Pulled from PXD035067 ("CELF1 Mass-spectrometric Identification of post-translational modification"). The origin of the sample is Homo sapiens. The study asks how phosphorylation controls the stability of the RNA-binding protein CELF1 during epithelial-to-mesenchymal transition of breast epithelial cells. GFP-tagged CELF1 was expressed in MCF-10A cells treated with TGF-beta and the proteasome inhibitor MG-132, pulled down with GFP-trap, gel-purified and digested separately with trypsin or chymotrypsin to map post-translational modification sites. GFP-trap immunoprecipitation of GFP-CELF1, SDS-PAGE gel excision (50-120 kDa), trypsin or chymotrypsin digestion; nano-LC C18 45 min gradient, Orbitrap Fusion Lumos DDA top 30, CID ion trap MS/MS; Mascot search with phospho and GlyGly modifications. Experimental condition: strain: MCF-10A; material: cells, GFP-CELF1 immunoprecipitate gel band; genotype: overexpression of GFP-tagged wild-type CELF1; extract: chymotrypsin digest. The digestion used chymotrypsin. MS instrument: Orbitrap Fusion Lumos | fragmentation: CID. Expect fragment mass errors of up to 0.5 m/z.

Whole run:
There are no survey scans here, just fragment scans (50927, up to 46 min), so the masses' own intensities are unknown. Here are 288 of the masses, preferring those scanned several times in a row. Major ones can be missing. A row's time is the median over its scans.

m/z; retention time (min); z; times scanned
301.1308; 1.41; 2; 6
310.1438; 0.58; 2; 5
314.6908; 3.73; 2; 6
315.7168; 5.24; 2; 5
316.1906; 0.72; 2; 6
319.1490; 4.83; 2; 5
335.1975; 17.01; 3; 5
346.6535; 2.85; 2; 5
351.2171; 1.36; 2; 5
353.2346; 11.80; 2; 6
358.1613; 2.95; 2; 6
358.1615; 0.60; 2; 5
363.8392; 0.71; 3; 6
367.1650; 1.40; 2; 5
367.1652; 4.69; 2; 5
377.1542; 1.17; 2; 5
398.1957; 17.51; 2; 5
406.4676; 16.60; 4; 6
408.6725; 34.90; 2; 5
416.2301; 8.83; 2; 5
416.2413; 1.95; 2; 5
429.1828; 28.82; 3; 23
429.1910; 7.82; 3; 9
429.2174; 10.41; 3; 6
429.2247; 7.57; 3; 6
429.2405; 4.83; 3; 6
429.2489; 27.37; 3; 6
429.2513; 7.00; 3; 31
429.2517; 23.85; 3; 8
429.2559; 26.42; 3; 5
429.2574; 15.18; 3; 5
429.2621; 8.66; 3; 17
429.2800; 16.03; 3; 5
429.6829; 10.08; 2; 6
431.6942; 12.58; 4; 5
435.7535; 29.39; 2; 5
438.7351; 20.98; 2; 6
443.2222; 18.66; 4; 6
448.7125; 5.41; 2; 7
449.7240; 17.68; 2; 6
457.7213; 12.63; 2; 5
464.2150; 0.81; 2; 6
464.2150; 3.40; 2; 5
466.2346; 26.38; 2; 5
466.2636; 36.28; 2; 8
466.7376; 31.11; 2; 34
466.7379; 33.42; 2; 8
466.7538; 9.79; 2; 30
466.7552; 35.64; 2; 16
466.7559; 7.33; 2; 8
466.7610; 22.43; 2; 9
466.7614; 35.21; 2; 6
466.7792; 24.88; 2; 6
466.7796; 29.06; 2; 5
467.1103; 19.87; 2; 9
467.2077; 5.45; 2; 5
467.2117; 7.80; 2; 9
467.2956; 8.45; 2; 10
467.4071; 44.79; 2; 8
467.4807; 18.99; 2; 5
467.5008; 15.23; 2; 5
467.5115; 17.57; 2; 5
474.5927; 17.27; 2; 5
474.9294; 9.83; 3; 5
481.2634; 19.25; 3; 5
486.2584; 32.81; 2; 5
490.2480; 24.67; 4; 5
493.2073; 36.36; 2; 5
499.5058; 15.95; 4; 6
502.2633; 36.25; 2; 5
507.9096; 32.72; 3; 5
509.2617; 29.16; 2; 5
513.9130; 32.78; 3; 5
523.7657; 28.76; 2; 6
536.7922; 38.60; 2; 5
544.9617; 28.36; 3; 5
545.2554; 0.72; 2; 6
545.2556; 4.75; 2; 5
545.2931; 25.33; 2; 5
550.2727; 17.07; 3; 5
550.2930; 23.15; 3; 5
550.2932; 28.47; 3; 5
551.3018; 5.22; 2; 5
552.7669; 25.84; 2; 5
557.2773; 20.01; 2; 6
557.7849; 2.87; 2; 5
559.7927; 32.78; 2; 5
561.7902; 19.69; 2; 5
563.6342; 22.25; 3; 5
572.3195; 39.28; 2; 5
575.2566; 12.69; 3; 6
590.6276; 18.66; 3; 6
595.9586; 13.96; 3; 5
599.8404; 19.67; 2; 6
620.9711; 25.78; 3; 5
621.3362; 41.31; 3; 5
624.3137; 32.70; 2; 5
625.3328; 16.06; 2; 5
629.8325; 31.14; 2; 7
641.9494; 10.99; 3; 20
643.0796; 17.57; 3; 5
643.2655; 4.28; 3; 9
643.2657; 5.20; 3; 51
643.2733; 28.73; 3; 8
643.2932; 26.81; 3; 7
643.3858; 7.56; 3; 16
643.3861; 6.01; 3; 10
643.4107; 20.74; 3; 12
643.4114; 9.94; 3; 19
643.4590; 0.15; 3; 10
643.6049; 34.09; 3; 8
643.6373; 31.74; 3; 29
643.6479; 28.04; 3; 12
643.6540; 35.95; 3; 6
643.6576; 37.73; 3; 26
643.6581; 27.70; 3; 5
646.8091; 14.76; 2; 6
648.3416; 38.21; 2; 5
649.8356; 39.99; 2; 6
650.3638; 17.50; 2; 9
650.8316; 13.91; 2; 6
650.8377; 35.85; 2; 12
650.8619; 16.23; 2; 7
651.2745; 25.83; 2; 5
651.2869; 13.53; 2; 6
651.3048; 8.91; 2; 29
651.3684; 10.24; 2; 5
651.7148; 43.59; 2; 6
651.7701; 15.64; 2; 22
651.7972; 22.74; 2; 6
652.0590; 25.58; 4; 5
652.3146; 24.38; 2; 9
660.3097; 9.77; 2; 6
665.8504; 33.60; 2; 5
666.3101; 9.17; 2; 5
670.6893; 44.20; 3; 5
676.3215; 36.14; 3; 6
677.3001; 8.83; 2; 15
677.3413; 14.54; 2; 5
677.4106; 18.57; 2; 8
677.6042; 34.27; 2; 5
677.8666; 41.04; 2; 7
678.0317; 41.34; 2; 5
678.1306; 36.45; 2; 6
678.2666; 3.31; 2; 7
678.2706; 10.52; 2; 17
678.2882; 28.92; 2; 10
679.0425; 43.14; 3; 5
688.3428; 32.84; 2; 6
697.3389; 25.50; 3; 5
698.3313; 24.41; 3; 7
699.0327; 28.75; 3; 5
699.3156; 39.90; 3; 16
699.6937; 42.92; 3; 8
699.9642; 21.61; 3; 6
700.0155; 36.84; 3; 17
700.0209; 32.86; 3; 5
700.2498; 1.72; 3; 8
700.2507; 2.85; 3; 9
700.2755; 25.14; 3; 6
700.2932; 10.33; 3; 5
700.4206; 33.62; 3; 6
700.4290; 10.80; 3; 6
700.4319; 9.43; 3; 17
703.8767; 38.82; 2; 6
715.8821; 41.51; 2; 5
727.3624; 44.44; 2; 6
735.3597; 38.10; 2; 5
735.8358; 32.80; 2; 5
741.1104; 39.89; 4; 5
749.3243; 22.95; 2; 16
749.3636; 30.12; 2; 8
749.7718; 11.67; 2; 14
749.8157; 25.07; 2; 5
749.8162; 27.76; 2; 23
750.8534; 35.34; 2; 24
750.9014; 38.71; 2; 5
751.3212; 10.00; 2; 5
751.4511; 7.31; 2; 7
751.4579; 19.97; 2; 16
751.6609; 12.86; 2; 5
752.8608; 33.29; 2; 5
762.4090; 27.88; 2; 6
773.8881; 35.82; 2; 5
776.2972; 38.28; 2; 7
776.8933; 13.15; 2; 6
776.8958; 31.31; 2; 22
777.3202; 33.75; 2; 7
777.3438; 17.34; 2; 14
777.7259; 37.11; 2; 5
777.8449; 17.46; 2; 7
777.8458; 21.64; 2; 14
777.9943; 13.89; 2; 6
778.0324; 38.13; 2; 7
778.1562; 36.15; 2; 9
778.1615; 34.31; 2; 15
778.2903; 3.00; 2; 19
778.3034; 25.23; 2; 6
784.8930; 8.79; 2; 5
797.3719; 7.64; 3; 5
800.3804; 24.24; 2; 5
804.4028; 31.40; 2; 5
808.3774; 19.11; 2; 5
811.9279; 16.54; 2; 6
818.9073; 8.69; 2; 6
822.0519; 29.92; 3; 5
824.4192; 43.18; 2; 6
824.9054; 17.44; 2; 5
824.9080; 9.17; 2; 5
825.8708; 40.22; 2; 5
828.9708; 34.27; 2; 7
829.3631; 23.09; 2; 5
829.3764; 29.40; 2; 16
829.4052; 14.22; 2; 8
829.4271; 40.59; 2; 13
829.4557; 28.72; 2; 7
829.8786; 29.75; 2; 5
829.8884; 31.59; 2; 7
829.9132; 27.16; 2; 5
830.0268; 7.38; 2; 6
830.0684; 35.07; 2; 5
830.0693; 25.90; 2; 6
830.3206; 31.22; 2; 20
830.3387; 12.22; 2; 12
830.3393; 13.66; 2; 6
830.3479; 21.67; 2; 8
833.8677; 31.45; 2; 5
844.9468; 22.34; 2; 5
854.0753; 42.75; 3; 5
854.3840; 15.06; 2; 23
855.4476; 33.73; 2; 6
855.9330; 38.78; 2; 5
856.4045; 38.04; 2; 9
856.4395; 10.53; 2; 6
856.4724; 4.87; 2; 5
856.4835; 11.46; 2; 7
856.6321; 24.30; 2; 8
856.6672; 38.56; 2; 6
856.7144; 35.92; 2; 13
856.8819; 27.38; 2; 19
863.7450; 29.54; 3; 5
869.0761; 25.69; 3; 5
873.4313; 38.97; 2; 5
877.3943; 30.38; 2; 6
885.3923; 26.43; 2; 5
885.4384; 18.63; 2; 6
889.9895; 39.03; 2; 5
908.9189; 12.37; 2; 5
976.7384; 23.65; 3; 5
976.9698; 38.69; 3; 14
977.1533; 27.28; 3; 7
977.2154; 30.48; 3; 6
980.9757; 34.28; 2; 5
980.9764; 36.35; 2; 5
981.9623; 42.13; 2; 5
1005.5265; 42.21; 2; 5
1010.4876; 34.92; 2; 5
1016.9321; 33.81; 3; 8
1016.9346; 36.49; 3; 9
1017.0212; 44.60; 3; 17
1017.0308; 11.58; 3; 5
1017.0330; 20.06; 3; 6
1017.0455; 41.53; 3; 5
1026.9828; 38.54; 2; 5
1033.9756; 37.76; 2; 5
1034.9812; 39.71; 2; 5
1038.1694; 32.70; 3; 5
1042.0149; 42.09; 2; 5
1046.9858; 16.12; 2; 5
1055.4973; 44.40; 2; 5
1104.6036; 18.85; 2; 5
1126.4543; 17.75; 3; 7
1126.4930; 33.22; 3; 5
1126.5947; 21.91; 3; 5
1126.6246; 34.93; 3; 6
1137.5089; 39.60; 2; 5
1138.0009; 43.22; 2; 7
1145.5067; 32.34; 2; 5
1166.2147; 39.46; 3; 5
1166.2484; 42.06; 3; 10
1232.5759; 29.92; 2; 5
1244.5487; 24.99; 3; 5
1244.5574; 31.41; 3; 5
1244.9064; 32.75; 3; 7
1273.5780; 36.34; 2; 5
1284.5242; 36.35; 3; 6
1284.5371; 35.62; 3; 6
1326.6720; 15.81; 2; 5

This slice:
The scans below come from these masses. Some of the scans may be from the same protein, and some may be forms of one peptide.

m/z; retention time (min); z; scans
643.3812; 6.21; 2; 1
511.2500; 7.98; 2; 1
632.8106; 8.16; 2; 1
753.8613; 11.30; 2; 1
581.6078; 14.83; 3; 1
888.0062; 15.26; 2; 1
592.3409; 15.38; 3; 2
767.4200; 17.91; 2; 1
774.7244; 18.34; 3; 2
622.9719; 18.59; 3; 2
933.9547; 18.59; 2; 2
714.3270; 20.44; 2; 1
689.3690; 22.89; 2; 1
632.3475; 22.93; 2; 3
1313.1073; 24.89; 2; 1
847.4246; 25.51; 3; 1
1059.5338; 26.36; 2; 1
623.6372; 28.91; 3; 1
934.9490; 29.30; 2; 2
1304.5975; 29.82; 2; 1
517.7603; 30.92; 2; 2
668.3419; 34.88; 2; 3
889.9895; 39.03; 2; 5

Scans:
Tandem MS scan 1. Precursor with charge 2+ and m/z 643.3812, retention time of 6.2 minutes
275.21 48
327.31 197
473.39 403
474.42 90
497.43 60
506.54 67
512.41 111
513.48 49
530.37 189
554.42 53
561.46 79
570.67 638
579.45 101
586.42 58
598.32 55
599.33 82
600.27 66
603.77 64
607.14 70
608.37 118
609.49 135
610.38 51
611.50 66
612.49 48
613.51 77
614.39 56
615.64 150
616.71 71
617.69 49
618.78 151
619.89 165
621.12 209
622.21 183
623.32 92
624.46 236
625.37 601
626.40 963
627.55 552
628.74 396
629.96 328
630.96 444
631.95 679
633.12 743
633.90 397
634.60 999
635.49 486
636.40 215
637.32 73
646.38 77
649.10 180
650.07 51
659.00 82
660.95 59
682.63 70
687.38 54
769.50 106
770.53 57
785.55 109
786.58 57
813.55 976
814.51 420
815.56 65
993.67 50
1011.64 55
Best hit: unidentified

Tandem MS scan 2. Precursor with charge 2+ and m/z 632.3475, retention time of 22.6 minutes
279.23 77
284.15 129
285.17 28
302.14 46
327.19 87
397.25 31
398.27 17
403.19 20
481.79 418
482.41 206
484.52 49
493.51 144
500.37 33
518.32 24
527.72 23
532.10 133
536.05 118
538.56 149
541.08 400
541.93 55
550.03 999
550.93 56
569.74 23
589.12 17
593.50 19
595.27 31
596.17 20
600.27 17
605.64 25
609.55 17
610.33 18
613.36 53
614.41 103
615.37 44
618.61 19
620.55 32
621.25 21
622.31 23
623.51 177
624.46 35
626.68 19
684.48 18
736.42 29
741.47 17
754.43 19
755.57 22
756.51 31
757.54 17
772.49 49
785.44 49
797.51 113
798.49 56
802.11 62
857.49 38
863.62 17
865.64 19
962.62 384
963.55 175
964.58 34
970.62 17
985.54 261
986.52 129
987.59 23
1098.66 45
Best hit: STIPTKQTQIF (0.99)
Source protein: Heat shock 70 kDa protein 1A (HSPA1A, P0DMV8) (or a close relative)
Peak identities: y2 = 279.23, b3-H2O = 284.15, b3 = 302.14, y8(2+) = 481.79, b9(2+) = 493.51, b5 = 500.37, y9(2+) = 538.56, b10-H2O(2+) = 541.08, b10(2+) = 550.03, parent-H2O(2+) = 623.51, b7 = 756.51, b7 iso1 = 757.54, b8 = 857.49, y8 = 962.62, y8 iso1 = 963.55, b9 = 985.54, b9 iso1 = 986.52, b10 = 1098.66

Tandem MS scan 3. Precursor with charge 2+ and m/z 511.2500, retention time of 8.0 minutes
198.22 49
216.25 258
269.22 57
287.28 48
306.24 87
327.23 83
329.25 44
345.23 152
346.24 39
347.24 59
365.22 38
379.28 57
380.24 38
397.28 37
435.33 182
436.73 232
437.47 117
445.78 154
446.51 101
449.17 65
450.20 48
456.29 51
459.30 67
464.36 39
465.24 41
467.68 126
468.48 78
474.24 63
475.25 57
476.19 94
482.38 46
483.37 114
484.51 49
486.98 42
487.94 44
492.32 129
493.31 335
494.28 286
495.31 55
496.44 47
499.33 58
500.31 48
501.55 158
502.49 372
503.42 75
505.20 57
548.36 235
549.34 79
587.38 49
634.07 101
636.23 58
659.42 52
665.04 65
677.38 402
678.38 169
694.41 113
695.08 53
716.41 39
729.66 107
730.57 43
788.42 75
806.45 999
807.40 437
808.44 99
Best hit: SKEEIERM (0.99)
Source protein: Heat shock 70 kDa protein 1A (HSPA1A, P0DMV8) (or a close relative)
Peak identities: b2-H2O = 198.22, b2 = 216.25, y2 = 306.24, b3-H2O = 327.23, b3 = 345.23, y3 = 435.33, b4-H2O = 456.29, b4 = 474.24, parent-H2O(2+) = 502.49, y4 = 548.36, y4 iso1 = 549.34, b5 = 587.38, y5-H2O = 659.42, y5 = 677.38, y5 iso1 = 678.38, b6 = 716.41, y6-H2O = 788.42, y6 = 806.45, y6 iso1 = 807.40

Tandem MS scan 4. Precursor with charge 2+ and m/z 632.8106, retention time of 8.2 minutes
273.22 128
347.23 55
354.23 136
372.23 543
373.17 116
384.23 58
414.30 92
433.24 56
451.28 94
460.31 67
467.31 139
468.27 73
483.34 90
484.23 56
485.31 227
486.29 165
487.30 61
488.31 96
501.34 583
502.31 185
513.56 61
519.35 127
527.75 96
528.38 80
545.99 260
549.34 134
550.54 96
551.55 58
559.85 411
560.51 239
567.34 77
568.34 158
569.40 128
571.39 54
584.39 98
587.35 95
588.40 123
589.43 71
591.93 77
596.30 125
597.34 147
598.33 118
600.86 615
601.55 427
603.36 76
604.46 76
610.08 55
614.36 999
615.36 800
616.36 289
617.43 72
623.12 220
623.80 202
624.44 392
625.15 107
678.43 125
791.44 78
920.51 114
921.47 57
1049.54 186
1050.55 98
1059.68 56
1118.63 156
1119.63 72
Compared with scan 3, this peptide measures about 243.12 Da heavier. The peaks in common include that scan's b5. Shifted by that mass: scan 3's y2 to 549.34 (y4 here), y3 to 678.43 (y5 here), y4 to 791.44 (y6 here), y5 to 920.51 (y7 here), y6 to 1049.54 (y8 here).
Best hit: SKEEIERM[Oxidation]VQ (0.99)
Source protein: Heat shock 70 kDa protein 1A (HSPA1A, P0DMV8)
Peak identities: y4 = 549.34, b9(2+) = 559.85, b5 = 587.35, parent-H2O(2+) = 623.80, y5 = 678.43, y6 = 791.44, y7 = 920.51, y7 iso1 = 921.47, y8 = 1049.54, y8 iso1 = 1050.55, b9 = 1118.63, b9 iso1 = 1119.63

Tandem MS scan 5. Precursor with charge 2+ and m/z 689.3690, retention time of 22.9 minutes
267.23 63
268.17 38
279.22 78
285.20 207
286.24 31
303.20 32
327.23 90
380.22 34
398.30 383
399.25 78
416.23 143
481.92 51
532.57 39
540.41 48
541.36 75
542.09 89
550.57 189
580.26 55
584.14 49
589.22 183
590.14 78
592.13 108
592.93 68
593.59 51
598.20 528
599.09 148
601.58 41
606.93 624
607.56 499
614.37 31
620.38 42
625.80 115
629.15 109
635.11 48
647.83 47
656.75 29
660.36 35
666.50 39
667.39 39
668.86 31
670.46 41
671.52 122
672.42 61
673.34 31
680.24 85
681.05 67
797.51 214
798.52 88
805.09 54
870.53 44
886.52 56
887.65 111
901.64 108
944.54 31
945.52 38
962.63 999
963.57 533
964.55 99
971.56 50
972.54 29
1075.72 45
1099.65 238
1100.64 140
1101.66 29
Against scan 2, the neutral mass is about 114.04 Da heavier. Shared peaks include that scan's y2, y8 and y8(2+). Moved by the same mass: that scan's b3 to 416.23 (b4 here), b5 to 614.37 (b6 here), b7 to 870.53 (b8 here), b8 to 971.56 (b9 here), b9 to 1099.65 (b10 here).
Best hit: NSTIPTKQTQIF (0.99)
Source protein: Heat shock 70 kDa protein 1A (HSPA1A, P0DMV8) (or a close relative)
Peak identities: y2 = 279.22, b3-H2O = 285.20, b3 = 303.20, b4-H2O = 398.30, b4 = 416.23, y8(2+) = 481.92, b10(2+) = 550.57, y10(2+) = 589.22, b11(2+) = 606.93, b6 = 614.37, parent-H2O(2+) = 680.24, b8 = 870.53, y8-H2O = 944.54, y8-NH3 = 945.52, y8 = 962.63, y8 iso1 = 963.57, b9 = 971.56, b9 iso1 = 972.54, y9 = 1075.72, b10 = 1099.65, b10 iso1 = 1100.64

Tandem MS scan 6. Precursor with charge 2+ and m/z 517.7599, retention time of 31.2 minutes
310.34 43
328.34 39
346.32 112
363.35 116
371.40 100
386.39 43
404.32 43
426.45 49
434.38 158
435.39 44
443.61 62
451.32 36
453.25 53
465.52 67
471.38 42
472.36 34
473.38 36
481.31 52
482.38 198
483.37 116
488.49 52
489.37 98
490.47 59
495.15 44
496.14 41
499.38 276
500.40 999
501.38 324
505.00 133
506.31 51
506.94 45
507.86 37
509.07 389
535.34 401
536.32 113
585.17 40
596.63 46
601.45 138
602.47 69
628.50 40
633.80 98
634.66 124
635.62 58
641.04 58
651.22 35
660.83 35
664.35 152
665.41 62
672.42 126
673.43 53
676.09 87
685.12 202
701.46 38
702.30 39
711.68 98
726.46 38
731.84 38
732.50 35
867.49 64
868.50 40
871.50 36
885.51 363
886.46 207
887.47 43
Best hit: SLGLETAGGVM (0.50) or SLGIETAGGVM (0.50)
Source protein: Heat shock 70 kDa protein 1A (HSPA1A, P0DMV8) (or a close relative)
Peak identities for the leading candidate: y4 = 363.35, b4 = 371.40, y5 = 434.38, y5 iso1 = 435.39, b5-H2O = 482.38, b5 = 500.40, b5 iso1 = 501.38, parent-H2O(2+) = 509.07, y6 = 535.34, y6 iso1 = 536.32, b6 = 601.45, b6 iso1 = 602.47, y7 = 664.35, y7 iso1 = 665.41, b7 = 672.42, b7 iso1 = 673.43, b10-H2O = 867.49, b10-H2O iso1 = 868.50, b10 = 885.51, b10 iso1 = 886.46

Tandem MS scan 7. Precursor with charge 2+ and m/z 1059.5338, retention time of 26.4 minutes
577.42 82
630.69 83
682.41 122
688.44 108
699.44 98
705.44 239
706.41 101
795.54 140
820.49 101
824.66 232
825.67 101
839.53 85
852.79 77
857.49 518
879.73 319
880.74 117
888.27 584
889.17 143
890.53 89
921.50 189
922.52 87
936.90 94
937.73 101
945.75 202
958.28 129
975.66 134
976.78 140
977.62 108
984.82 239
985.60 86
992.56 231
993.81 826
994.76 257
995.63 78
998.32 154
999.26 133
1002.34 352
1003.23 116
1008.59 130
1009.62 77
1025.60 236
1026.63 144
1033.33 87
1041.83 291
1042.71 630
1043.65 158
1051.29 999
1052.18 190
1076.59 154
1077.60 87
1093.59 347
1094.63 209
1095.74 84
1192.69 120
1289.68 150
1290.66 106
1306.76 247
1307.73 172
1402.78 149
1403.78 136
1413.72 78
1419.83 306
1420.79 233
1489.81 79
Best hit: DIDANGILNVTATDKSTGKAN (0.99)
Source protein: Heat shock 70 kDa protein 1A (HSPA1A, P0DMV8)
Peak identities: y6 = 577.42, b7-NH3 = 682.41, y7-NH3 = 688.44, b7 = 699.44, y7 = 705.44, y7 iso1 = 706.41, b8-NH3 or y16(2+) = 795.54, y8 = 820.49, y17(2+) = 852.79, y18(2+) = 888.27, y9 = 921.50, y9 iso1 = 922.52, y19(2+) = 945.75, y10 = 992.56, b20(2+) = 993.81, y20(2+) = 1002.34, b10-NH3 = 1008.59, b10-NH3 iso1 = 1009.62, b10 = 1025.60, b10 iso1 = 1026.63, y11-NH3 = 1076.59, y11-NH3 iso1 = 1077.60, y11 = 1093.59, y11 iso1 = 1094.63, y12 = 1192.69, y13-NH3 = 1289.68, y13-NH3 iso1 = 1290.66, y13 = 1306.76, y13 iso1 = 1307.73, y14-NH3 = 1402.78, y14-NH3 iso1 = 1403.78, b14 = 1413.72, y14 = 1419.83, y14 iso1 = 1420.79

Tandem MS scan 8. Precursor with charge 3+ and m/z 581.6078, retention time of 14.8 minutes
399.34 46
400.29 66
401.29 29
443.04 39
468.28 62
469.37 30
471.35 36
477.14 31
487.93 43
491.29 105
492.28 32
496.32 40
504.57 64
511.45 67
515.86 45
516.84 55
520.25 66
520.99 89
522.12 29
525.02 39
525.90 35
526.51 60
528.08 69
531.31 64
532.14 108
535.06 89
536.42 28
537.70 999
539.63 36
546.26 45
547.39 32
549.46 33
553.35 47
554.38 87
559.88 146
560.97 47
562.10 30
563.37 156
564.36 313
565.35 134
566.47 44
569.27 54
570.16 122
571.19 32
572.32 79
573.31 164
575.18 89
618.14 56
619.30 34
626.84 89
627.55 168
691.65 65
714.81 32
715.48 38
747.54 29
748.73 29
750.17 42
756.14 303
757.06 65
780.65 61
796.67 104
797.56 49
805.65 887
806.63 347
Best hit: GAQGPKGGSGSGPTIEEVD (0.99)
Source protein: Heat shock 70 kDa protein 1A (HSPA1A, P0DMV8)
Peak identities: y4 = 491.29, y4 iso1 = 492.28, b14(2+) = 570.16, b15(2+) = 626.84, b17(2+) = 756.14, b18-H2O(2+) = 796.67, b18(2+) = 805.65

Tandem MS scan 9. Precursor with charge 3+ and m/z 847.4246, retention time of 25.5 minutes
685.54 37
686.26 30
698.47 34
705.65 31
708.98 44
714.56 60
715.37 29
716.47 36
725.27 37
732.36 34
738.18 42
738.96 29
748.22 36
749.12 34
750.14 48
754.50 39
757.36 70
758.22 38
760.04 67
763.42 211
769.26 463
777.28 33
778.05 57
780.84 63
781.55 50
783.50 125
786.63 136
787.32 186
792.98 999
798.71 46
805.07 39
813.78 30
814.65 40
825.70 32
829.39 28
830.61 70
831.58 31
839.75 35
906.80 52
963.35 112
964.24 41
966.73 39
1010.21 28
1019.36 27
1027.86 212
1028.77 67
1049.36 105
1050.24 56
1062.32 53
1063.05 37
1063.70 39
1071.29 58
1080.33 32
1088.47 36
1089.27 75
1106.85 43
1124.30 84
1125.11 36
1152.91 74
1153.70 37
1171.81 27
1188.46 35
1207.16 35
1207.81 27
Best hit: KAEDEVQRERVSAKNALESYAF (0.99)
Source protein: Heat shock 70 kDa protein 1A (HSPA1A, P0DMV8)
Peak identities: b21-H2O(3+) = 786.63, y14(2+) = 792.98, b17(2+) = 963.35, b18(2+) = 1027.86, y18(2+) = 1049.36

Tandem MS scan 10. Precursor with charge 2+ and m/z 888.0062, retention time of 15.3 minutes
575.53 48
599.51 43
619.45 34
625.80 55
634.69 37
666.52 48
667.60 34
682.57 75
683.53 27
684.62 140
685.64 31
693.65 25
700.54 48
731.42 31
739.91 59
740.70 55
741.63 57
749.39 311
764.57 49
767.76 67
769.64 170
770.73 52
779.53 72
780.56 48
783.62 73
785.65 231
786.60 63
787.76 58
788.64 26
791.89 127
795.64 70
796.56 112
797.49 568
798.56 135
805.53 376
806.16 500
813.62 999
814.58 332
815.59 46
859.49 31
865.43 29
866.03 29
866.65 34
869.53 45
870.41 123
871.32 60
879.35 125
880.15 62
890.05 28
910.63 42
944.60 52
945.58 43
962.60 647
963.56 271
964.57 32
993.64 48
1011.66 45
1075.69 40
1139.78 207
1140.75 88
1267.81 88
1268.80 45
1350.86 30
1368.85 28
Against scan 5, the neutral mass is about 397.27 Da heavier. Recurring here: that scan's y8 and y9. Shifted by that mass: that scan's b3 to 700.54 (b6 here), b4 to 813.62 (b7 here), b6 to 1011.66 (b9 here), b8 to 1267.81 (b11 here), b9 to 1368.85 (b12 here).
Best hit: IKRNSTIPTKQTQIF (0.99)
Source protein: Heat shock 70 kDa protein 1A (HSPA1A, P0DMV8) (or a close relative)
Peak identities: b5 = 599.51, y5-NH3 = 619.45, b6-H2O = 682.57, b6 = 700.54, b13(2+) = 749.39, y6 = 764.57, a7 = 785.65, b7-H2O = 795.64, b7-NH3 = 796.56, b14(2+) = 805.53, b7 = 813.62, b7 iso1 = 814.58, y7 = 865.43, parent-H2O(2+) = 879.35, b8 = 910.63, y8-H2O = 944.60, y8 = 962.60, y8 iso1 = 963.56, b9-H2O = 993.64, b9 = 1011.66, y9 = 1075.69, b10 = 1139.78, b10 iso1 = 1140.75, b11 = 1267.81, b11 iso1 = 1268.80, b12-H2O = 1350.86, b12 = 1368.85

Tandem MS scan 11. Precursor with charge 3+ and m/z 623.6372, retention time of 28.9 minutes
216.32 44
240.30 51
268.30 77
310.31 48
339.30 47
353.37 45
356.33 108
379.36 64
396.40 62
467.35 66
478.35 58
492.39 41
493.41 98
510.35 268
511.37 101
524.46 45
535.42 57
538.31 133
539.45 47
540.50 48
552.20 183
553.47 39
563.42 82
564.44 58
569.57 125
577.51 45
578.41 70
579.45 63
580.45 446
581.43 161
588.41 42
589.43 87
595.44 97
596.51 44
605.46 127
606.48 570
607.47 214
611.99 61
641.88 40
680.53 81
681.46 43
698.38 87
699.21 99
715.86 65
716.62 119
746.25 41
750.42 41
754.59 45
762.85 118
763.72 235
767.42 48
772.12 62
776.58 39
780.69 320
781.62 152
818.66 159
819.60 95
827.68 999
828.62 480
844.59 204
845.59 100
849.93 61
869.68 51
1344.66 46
Best hit: SKEEIERMVQEAEKY (0.99)
Source protein: Heat shock 70 kDa protein 1A (HSPA1A, P0DMV8)
Peak identities: b2 = 216.32, y2 = 310.31, y4-H2O = 492.39, y4 = 510.35, y4 iso1 = 511.37, y13(3+) or b9(2+) = 552.20, b14(3+) = 563.42, y9(2+) = 577.51, y10(2+) = 641.88, b11(2+) = 680.53, y11(2+) or b6-H2O = 698.38, b6-NH3 = 699.21, b12(2+) = 715.86, y6-NH3 = 750.42, y12(2+) = 762.85, y6 = 767.42, b13(2+) = 780.69, y13-H2O(2+) = 818.66, y13(2+) = 827.68, b14(2+) = 844.59

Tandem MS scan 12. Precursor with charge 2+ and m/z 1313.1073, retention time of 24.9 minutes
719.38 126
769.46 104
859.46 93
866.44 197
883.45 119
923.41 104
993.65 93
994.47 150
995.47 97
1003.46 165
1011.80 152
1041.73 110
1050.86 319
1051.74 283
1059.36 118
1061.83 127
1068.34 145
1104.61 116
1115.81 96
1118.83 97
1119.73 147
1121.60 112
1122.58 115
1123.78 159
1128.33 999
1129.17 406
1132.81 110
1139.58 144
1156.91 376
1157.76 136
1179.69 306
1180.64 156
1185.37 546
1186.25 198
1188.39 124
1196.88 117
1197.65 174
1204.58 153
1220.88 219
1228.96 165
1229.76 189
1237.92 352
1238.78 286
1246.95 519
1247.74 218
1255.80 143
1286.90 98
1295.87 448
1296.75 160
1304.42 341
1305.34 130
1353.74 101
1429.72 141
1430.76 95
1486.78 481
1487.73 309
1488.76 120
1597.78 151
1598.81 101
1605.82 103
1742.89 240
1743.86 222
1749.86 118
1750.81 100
Best hit: QGAGGPGPGGFGAQGPKGGSGSGPTIEEVD (0.99)
Source protein: Heat shock 70 kDa protein 1A (HSPA1A, P0DMV8)
Peak identities: b10-NH3 = 719.38, y8 = 859.46, b11-NH3 = 866.44, b11 = 883.45, b12-NH3 = 923.41, b13-H2O or y22-H2O(2+) = 993.65, b13-NH3 = 994.47, b13-NH3 iso1 = 995.47, y10 = 1003.46, y23(2+) = 1050.86, b14-H2O = 1121.60, b14-NH3 = 1122.58, y25(2+) = 1128.33, b14 = 1139.58, y26(2+) = 1156.91, y27(2+) = 1185.37, y13 = 1204.58, y28(2+) = 1220.88, b29(2+) = 1246.95, parent-H2O(2+) = 1304.42, y15 = 1429.72, y15 iso1 = 1430.76, y16 = 1486.78, y16 iso1 = 1487.73, y17-NH3 = 1597.78, y17-NH3 iso1 = 1598.81, b20-NH3 = 1605.82, y19 = 1742.89, y19 iso1 = 1743.86, b22-NH3 = 1749.86, b22-NH3 iso1 = 1750.81

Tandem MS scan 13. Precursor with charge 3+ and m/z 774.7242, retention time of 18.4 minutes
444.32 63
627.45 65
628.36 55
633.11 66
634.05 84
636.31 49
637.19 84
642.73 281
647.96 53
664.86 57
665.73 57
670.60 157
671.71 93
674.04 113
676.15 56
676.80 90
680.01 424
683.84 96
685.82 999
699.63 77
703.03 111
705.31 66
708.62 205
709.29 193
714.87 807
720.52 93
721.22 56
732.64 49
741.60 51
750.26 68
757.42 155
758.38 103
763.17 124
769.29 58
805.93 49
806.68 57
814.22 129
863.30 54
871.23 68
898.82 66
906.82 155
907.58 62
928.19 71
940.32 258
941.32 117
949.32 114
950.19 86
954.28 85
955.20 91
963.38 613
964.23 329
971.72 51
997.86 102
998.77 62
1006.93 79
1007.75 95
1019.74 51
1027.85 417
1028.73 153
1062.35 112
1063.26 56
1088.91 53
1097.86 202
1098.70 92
Relative to scan 9, this peptide measures about 218.10 Da lighter. The peaks in common include that scan's b17(2+) and b18(2+). Shifted by that mass, divided by the ion's charge: scan 9's y14(2+) to 683.84 (y12(2+) here), y18(2+) to 940.32 (y16(2+) here).
Best hit: KAEDEVQRERVSAKNALESY (0.99)
Source protein: Heat shock 70 kDa protein 1A (HSPA1A, P0DMV8)
Peak identities: b4 = 444.32, y12(2+) = 683.84, b18(3+) = 685.82, y18(3+) or b19-H2O(3+) = 708.62, b14(2+) = 814.22, b15(2+) = 871.23, b16(2+) = 906.82, y16(2+) = 940.32, b17(2+) = 963.38, y17(2+) = 997.86, b18(2+) = 1027.85, y18(2+) or b19-H2O(2+) = 1062.35, y19(2+) = 1097.86

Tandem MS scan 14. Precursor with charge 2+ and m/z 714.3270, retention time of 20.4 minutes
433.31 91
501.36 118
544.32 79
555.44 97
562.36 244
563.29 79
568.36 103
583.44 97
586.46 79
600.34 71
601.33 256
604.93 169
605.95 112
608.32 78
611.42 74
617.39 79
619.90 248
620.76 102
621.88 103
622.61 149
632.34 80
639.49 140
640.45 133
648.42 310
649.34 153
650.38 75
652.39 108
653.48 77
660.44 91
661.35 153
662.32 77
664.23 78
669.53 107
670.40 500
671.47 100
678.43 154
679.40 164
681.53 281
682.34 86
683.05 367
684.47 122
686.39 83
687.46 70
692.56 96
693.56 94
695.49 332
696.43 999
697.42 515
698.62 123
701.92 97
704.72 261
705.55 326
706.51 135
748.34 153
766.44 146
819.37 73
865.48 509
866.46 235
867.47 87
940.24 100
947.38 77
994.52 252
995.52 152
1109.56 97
Best hit: AFNM[Oxidation]KSAVEDEGL with an M+1 precursor (0.99)
Source protein: Heat shock 70 kDa protein 1A (HSPA1A, P0DMV8)
Peak identities: y4 = 433.31, y5-H2O = 544.32, y5 = 562.36, y5 iso1 = 563.29, y11(2+) = 604.93, b5 = 608.32, b12(2+) = 648.42, y6 = 661.35, y6 iso1 = 662.32, y12(2+) or b6-NH3 = 678.43, b6 = 695.49, b7-H2O = 748.34, b7 = 766.44, y8 = 819.37, b8 = 865.48, b8 iso1 = 866.46, y9 = 947.38, b9 = 994.52, b9 iso1 = 995.52, b10 = 1109.56

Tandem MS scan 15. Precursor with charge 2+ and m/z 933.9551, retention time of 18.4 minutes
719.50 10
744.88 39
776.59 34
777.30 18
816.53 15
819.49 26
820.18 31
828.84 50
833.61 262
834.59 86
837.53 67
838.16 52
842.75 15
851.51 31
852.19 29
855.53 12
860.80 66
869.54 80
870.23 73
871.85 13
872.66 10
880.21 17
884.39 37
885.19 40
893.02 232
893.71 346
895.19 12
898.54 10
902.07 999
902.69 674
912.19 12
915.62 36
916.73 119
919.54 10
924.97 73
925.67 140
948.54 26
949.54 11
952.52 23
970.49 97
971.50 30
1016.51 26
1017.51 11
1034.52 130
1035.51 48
Best hit: EGERAM[Oxidation]TKDNNLLGRF (0.90)
Source protein: Heat shock 70 kDa protein 1A (HSPA1A, P0DMV8) (or a close relative)
Peak identities: y7 = 833.61, y7 iso1 = 834.59, y8 = 948.54, y8 iso1 = 949.54, b9-H2O = 1016.51, b9 = 1034.52, b9 iso1 = 1035.51

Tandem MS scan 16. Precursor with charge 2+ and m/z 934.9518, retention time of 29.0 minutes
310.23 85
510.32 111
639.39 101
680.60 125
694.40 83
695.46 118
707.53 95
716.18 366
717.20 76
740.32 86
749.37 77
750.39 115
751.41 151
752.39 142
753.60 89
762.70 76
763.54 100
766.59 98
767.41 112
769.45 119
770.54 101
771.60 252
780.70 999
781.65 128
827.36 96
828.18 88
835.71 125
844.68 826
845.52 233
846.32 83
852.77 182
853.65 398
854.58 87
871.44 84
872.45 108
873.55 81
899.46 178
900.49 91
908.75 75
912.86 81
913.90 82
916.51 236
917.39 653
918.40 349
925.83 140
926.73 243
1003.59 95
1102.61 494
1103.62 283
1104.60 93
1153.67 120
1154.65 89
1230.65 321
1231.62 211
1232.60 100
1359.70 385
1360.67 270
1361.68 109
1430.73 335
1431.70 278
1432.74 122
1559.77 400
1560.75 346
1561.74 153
Same neutral mass as scan 11, in a different charge state and at about the same time. Shared peaks include that scan's b11(2+), b13(2+), b14(2+), y2, y4, y6, y12(2+) and y13(2+).
Best hit: SKEEIERMVQEAEKY (0.99)
Source protein: Heat shock 70 kDa protein 1A (HSPA1A, P0DMV8)
Peak identities: y2 = 310.23, y4 = 510.32, y5 = 639.39, b11(2+) = 680.60, b6 or b12(2+) = 716.18, y6-H2O = 749.37, y6-NH3 = 750.39, y12(2+) = 762.70, y6 = 767.41, b13(2+) = 780.70, y13(2+) = 827.36, b14(2+) = 844.68, b7 = 872.45, parent-H2O(2+) = 925.83, b8 = 1003.59, b9 = 1102.61, b9 iso1 = 1103.62, y9 = 1153.67, y9 iso1 = 1154.65, b10 = 1230.65, b10 iso1 = 1231.62, b11 = 1359.70, b11 iso1 = 1360.67, b12 = 1430.73, b12 iso1 = 1431.70, b13 = 1559.77, b13 iso1 = 1560.75

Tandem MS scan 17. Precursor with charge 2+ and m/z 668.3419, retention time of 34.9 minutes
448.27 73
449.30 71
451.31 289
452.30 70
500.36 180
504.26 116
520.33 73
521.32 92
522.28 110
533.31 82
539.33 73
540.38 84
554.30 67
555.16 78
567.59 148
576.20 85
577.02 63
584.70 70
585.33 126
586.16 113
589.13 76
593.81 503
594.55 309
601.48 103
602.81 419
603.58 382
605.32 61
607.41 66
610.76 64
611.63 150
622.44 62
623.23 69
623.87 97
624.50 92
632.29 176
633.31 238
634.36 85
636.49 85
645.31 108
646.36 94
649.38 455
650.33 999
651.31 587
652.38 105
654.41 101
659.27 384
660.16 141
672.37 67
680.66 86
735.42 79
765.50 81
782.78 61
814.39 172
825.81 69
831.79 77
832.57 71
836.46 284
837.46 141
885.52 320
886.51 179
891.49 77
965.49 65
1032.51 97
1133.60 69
Best hit: SLGLETAGGVM[Oxidation]TAL (0.99)
Source protein: Heat shock 70 kDa protein 1A (HSPA1A, P0DMV8) (or a close relative)
Peak identities: y4 = 451.31, y4 iso1 = 452.30, b5 = 500.36, b6 = 601.48, y6 = 607.41, b7-H2O = 654.41, parent-H2O(2+) = 659.27, b7 = 672.37, y8 = 735.42, y9 = 836.46, y9 iso1 = 837.46, b10 = 885.52, b10 iso1 = 886.51, y10 = 965.49, b11 = 1032.51, b12 = 1133.60

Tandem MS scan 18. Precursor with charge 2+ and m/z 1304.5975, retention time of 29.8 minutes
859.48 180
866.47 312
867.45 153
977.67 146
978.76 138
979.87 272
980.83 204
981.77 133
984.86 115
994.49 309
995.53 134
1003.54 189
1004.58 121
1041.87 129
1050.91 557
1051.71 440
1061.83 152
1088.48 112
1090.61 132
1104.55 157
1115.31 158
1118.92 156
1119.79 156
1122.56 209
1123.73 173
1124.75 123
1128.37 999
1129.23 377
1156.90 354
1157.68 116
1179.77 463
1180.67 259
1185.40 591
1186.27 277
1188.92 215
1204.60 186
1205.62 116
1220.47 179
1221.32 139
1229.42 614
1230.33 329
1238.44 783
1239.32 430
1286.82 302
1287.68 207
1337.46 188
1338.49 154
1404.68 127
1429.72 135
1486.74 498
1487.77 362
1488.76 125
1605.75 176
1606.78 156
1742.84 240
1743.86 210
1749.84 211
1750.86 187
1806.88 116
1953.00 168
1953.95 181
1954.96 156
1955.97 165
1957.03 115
Against scan 12, the neutral mass is about 17.02 Da lighter. Shared peaks include that scan's y13, y15, y16, y19, y23(2+), y25(2+), y26(2+) and y27(2+). Moved by the same mass: that scan's b11 to 866.47, b14 to 1122.56.
Best hit: [Gln->pyro-Glu]-QGAGGPGPGGFGAQGPKGGSGSGPTIEEVD (0.99)
Source protein: Heat shock 70 kDa protein 1A (HSPA1A, P0DMV8)
Peak identities: y8 = 859.48, b11 = 866.47, b11 iso1 = 867.45, b13 = 994.49, b13 iso1 = 995.53, y10 = 1003.54, y10 iso1 = 1004.58, y23(2+) = 1050.91, y11 = 1090.61, b14-H2O = 1104.55, b14 = 1122.56, b14 iso1 = 1123.73, y25(2+) = 1128.37, y26(2+) = 1156.90, y27(2+) = 1185.40, y13 = 1204.60, y13 iso1 = 1205.62, b17 = 1404.68, y15 = 1429.72, y16 = 1486.74, y16 iso1 = 1487.77, b20 = 1605.75, b20 iso1 = 1606.78, y19 = 1742.84, y19 iso1 = 1743.86, b22 = 1749.84, b22 iso1 = 1750.86, b23 = 1806.88

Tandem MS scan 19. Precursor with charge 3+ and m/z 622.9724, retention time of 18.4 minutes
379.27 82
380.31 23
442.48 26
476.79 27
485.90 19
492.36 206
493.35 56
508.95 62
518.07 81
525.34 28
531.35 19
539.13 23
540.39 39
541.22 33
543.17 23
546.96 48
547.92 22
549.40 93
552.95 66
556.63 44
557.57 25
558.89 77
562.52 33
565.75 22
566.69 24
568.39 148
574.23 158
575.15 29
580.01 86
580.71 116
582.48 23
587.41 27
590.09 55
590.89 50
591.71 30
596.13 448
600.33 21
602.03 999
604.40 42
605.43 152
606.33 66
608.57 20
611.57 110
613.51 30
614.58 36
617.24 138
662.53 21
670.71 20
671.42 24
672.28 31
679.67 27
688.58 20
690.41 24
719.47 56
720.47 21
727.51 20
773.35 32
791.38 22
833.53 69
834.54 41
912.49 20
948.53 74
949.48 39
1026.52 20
Best hit: EGERAM[Oxidation]TKDNNLLGRF (0.99)
Source protein: Heat shock 70 kDa protein 1A (HSPA1A, P0DMV8) (or a close relative)
Peak identities: y3 = 379.27, y3 iso1 = 380.31, y4 = 492.36, y4 iso1 = 493.35, b9(2+) or y13(3+) = 518.07, b5-H2O = 525.34, b15(3+) = 568.39, y15(3+) = 580.01, y5-H2O = 587.41, y5 = 605.43, y5 iso1 = 606.33, parent-H2O(3+) = 617.24, b6-H2O = 672.28, b6 = 690.41, y6 = 719.47, y6 iso1 = 720.47, b7 = 791.38, y7 = 833.53, y7 iso1 = 834.54, y8 = 948.53, y8 iso1 = 949.48

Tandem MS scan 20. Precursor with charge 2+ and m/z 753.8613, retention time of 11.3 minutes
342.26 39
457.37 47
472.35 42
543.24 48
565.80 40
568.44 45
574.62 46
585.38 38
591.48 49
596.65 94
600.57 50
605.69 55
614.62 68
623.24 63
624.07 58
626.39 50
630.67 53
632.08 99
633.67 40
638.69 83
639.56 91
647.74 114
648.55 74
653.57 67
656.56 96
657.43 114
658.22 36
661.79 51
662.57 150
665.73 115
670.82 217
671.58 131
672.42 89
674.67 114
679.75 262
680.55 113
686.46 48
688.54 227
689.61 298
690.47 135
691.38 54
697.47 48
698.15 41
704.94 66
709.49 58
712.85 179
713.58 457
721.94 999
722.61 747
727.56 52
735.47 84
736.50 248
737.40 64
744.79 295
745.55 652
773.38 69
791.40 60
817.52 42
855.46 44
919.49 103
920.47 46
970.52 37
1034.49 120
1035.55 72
Best hit: EGERAM[Oxidation]TKDNNLL (0.99)
Source protein: Heat shock 70 kDa protein 1A (HSPA1A, P0DMV8) (or a close relative)
Peak identities: y3-NH3 = 342.26, b4 = 472.35, b5 = 543.24, y10(2+) = 596.65, b11(2+) = 632.08, b12(2+) = 688.54, y12(2+) = 689.61, parent-H2O(2+) = 744.79, b7-H2O = 773.38, b7 = 791.40, y7 = 817.52, b8 = 919.49, b8 iso1 = 920.47, b9 = 1034.49

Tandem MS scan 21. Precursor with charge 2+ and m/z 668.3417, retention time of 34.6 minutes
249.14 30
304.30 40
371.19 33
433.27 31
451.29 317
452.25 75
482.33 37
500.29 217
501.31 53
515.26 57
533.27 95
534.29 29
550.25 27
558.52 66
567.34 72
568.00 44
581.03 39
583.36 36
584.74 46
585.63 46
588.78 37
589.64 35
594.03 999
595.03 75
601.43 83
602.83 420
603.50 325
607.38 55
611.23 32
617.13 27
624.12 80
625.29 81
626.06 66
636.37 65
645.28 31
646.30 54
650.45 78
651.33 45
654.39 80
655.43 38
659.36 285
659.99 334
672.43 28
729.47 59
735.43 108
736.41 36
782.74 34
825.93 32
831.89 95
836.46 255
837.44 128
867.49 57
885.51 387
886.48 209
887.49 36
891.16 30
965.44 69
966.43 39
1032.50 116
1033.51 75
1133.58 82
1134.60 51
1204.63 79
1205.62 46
The same precursor as scan 17 and at about the same time. Recurring here: that scan's b10, b11, b12, y4, y6, y8, y9 and y10.
Best hit: SLGLETAGGVM[Oxidation]TAL (0.99)
Source protein: Heat shock 70 kDa protein 1A (HSPA1A, P0DMV8) (or a close relative)
Peak identities: y3 = 304.30, b4 = 371.19, y4-H2O = 433.27, y4 = 451.29, y4 iso1 = 452.25, b5-H2O = 482.33, b5 = 500.29, b5 iso1 = 501.31, y5-NH3 = 533.27, y5-NH3 iso1 = 534.29, y5 = 550.25, b6-H2O = 583.36, b6 = 601.43, y6 = 607.38, y7-H2O = 646.30, b7-H2O = 654.39, b7-H2O iso1 = 655.43, parent-H2O(2+) = 659.36, b7 = 672.43, b8 = 729.47, y8 = 735.43, y8 iso1 = 736.41, y9 = 836.46, y9 iso1 = 837.44, b10-H2O = 867.49, b10 = 885.51, b10 iso1 = 886.48, y10 = 965.44, y10 iso1 = 966.43, b11 = 1032.50, b11 iso1 = 1033.51, b12 = 1133.58, b12 iso1 = 1134.60, b13 = 1204.63, b13 iso1 = 1205.62

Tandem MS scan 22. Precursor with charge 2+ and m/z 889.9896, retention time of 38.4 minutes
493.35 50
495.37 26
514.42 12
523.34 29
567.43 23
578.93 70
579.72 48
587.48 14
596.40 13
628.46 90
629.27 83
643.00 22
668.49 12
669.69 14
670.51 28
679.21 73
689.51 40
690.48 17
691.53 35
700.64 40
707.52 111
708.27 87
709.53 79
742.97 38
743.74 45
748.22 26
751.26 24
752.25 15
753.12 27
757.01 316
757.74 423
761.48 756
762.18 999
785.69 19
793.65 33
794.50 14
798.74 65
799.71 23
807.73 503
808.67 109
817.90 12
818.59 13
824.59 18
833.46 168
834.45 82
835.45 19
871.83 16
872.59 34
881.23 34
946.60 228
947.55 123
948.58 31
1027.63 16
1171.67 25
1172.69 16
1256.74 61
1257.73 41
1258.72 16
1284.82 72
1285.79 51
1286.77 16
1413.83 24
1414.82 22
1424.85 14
Best hit: SGIPPAPR[Methyl]GVPQIEVTF (0.85)
Source protein: Heat shock 70 kDa protein 1A (HSPA1A, P0DMV8) (or a close relative)
Peak identities: b6 = 523.34, b14(2+) = 707.52, b15(2+) = 757.01, y14(2+) = 761.48, b16(2+) = 807.73, y7 = 833.46, y7 iso1 = 834.45, parent-H2O(2+) = 881.23, b10 = 946.60, b10 iso1 = 947.55, b12 = 1171.67, b12 iso1 = 1172.69, b13 = 1284.82, b13 iso1 = 1285.79, b14 = 1413.83, b14 iso1 = 1414.82

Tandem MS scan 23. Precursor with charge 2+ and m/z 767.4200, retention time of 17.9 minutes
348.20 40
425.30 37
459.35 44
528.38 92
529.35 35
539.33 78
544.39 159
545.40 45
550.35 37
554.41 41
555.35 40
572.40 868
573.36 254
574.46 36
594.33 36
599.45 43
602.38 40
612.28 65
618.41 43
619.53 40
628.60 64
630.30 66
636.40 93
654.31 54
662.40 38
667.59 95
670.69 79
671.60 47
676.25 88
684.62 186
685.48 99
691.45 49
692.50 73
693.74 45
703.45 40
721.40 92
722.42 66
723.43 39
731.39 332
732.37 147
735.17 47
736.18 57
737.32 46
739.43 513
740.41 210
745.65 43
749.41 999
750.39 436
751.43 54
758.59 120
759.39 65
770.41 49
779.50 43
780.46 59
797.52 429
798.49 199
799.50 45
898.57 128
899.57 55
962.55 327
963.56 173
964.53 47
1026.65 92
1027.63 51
Relative to scan 5, the neutral mass is about 156.10 Da heavier. Recurring here: scan 5's y8. Shifted by that mass: scan 5's b3 to 459.35 (b4 here), b4 to 572.40 (b5 here), b6 to 770.41 (b7 here), b8 to 1026.65 (b9 here).
Best hit: RNSTIPTKQTQIF (0.99)
Source protein: Heat shock 70 kDa protein 1A (HSPA1A, P0DMV8) (or a close relative)
Peak identities: b4 = 459.35, a5 = 544.39, b5-H2O = 554.41, b5 = 572.40, b5 iso1 = 573.36, y5-H2O = 618.41, y5 = 636.40, parent-H2O(2+) = 758.59, b7 = 770.41, b8 = 898.57, b8 iso1 = 899.57, y8 = 962.55, y8 iso1 = 963.56, b9 = 1026.65, b9 iso1 = 1027.63

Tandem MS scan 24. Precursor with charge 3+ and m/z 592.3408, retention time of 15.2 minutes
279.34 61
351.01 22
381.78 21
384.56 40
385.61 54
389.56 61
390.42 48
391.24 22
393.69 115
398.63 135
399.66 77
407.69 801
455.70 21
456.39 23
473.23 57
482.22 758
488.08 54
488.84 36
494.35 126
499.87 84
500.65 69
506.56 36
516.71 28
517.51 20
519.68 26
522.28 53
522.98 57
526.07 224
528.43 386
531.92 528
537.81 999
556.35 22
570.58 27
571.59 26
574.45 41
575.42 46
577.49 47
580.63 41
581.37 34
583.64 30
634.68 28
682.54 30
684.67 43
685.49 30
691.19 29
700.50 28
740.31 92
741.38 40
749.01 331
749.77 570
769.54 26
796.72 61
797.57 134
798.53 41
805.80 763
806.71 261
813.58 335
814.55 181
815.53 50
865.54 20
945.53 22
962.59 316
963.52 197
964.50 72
Same neutral mass as scan 10, at another charge and at about the same time. The peaks in common include that scan's b6, b7, b13(2+), b14(2+), y7 and y8.
Best hit: IKRNSTIPTKQTQIF (0.99)
Source protein: Heat shock 70 kDa protein 1A (HSPA1A, P0DMV8) (or a close relative)
Peak identities: y2 = 279.34, b3 or b7-H2O(2+) = 398.63, b7(2+) = 407.69, y8(2+) = 482.22, b4-H2O or b13-NH3(3+) = 494.35, b13(3+) = 499.87, b14(3+) = 537.81, b10(2+) = 570.58, b11(2+) = 634.68, b6-H2O = 682.54, b6 = 700.50, b13-H2O(2+) = 740.31, b13(2+) = 749.01, b14(2+) = 805.80, b7 = 813.58, b7 iso1 = 814.55, y7 = 865.54, y8 = 962.59, y8 iso1 = 963.52

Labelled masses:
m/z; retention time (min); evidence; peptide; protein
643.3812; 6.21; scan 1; no label; -
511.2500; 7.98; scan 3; SKEEIERM; HSPA1A (or a close relative)
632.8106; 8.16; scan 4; SKEEIERM[Oxidation]VQ; HSPA1A
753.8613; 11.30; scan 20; EGERAM[Oxidation]TKDNNLL; HSPA1A (or a close relative)
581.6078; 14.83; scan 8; GAQGPKGGSGSGPTIEEVD; HSPA1A
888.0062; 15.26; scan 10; IKRNSTIPTKQTQIF; HSPA1A (or a close relative)
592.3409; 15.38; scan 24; IKRNSTIPTKQTQIF; HSPA1A (or a close relative)
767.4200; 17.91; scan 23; RNSTIPTKQTQIF; HSPA1A (or a close relative)
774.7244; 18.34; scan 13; KAEDEVQRERVSAKNALESY; HSPA1A
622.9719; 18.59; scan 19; EGERAM[Oxidation]TKDNNLLGRF; HSPA1A (or a close relative)
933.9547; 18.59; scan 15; EGERAM[Oxidation]TKDNNLLGRF; HSPA1A (or a close relative)
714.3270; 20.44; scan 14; AFNM[Oxidation]KSAVEDEGL with an M+1 precursor; HSPA1A
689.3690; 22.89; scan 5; NSTIPTKQTQIF; HSPA1A (or a close relative)
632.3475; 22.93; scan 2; STIPTKQTQIF; HSPA1A (or a close relative)
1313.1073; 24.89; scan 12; QGAGGPGPGGFGAQGPKGGSGSGPTIEEVD; HSPA1A
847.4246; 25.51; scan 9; KAEDEVQRERVSAKNALESYAF; HSPA1A
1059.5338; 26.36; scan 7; DIDANGILNVTATDKSTGKAN; HSPA1A
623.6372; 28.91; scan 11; SKEEIERMVQEAEKY; HSPA1A
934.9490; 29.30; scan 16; SKEEIERMVQEAEKY; HSPA1A
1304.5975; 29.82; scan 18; [Gln->pyro-Glu]-QGAGGPGPGGFGAQGPKGGSGSGPTIEEVD; HSPA1A
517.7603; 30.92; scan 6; SLGLETAGGVM (I or L uncertain); HSPA1A (or a close relative)
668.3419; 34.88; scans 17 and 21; SLGLETAGGVM[Oxidation]TAL; HSPA1A (or a close relative)
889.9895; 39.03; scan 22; SGIPPAPR[Methyl]GVPQIEVTF; HSPA1A (or a close relative)

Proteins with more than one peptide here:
- Scans 2, 3, 4, 5, 6, 7, 8, 9, 10, 11, 12, 13, 14, 15, 16, 17, 18, 19, 20, 21, 22, 23 and 24: 18 peptides of Heat shock 70 kDa protein 1A (HSPA1A, P0DMV8). These scans cover residues 400-428, 444-459, 462-499, 511-558 and 612-641 of its 641 residues. 10 of the peptides could also come from a close relative.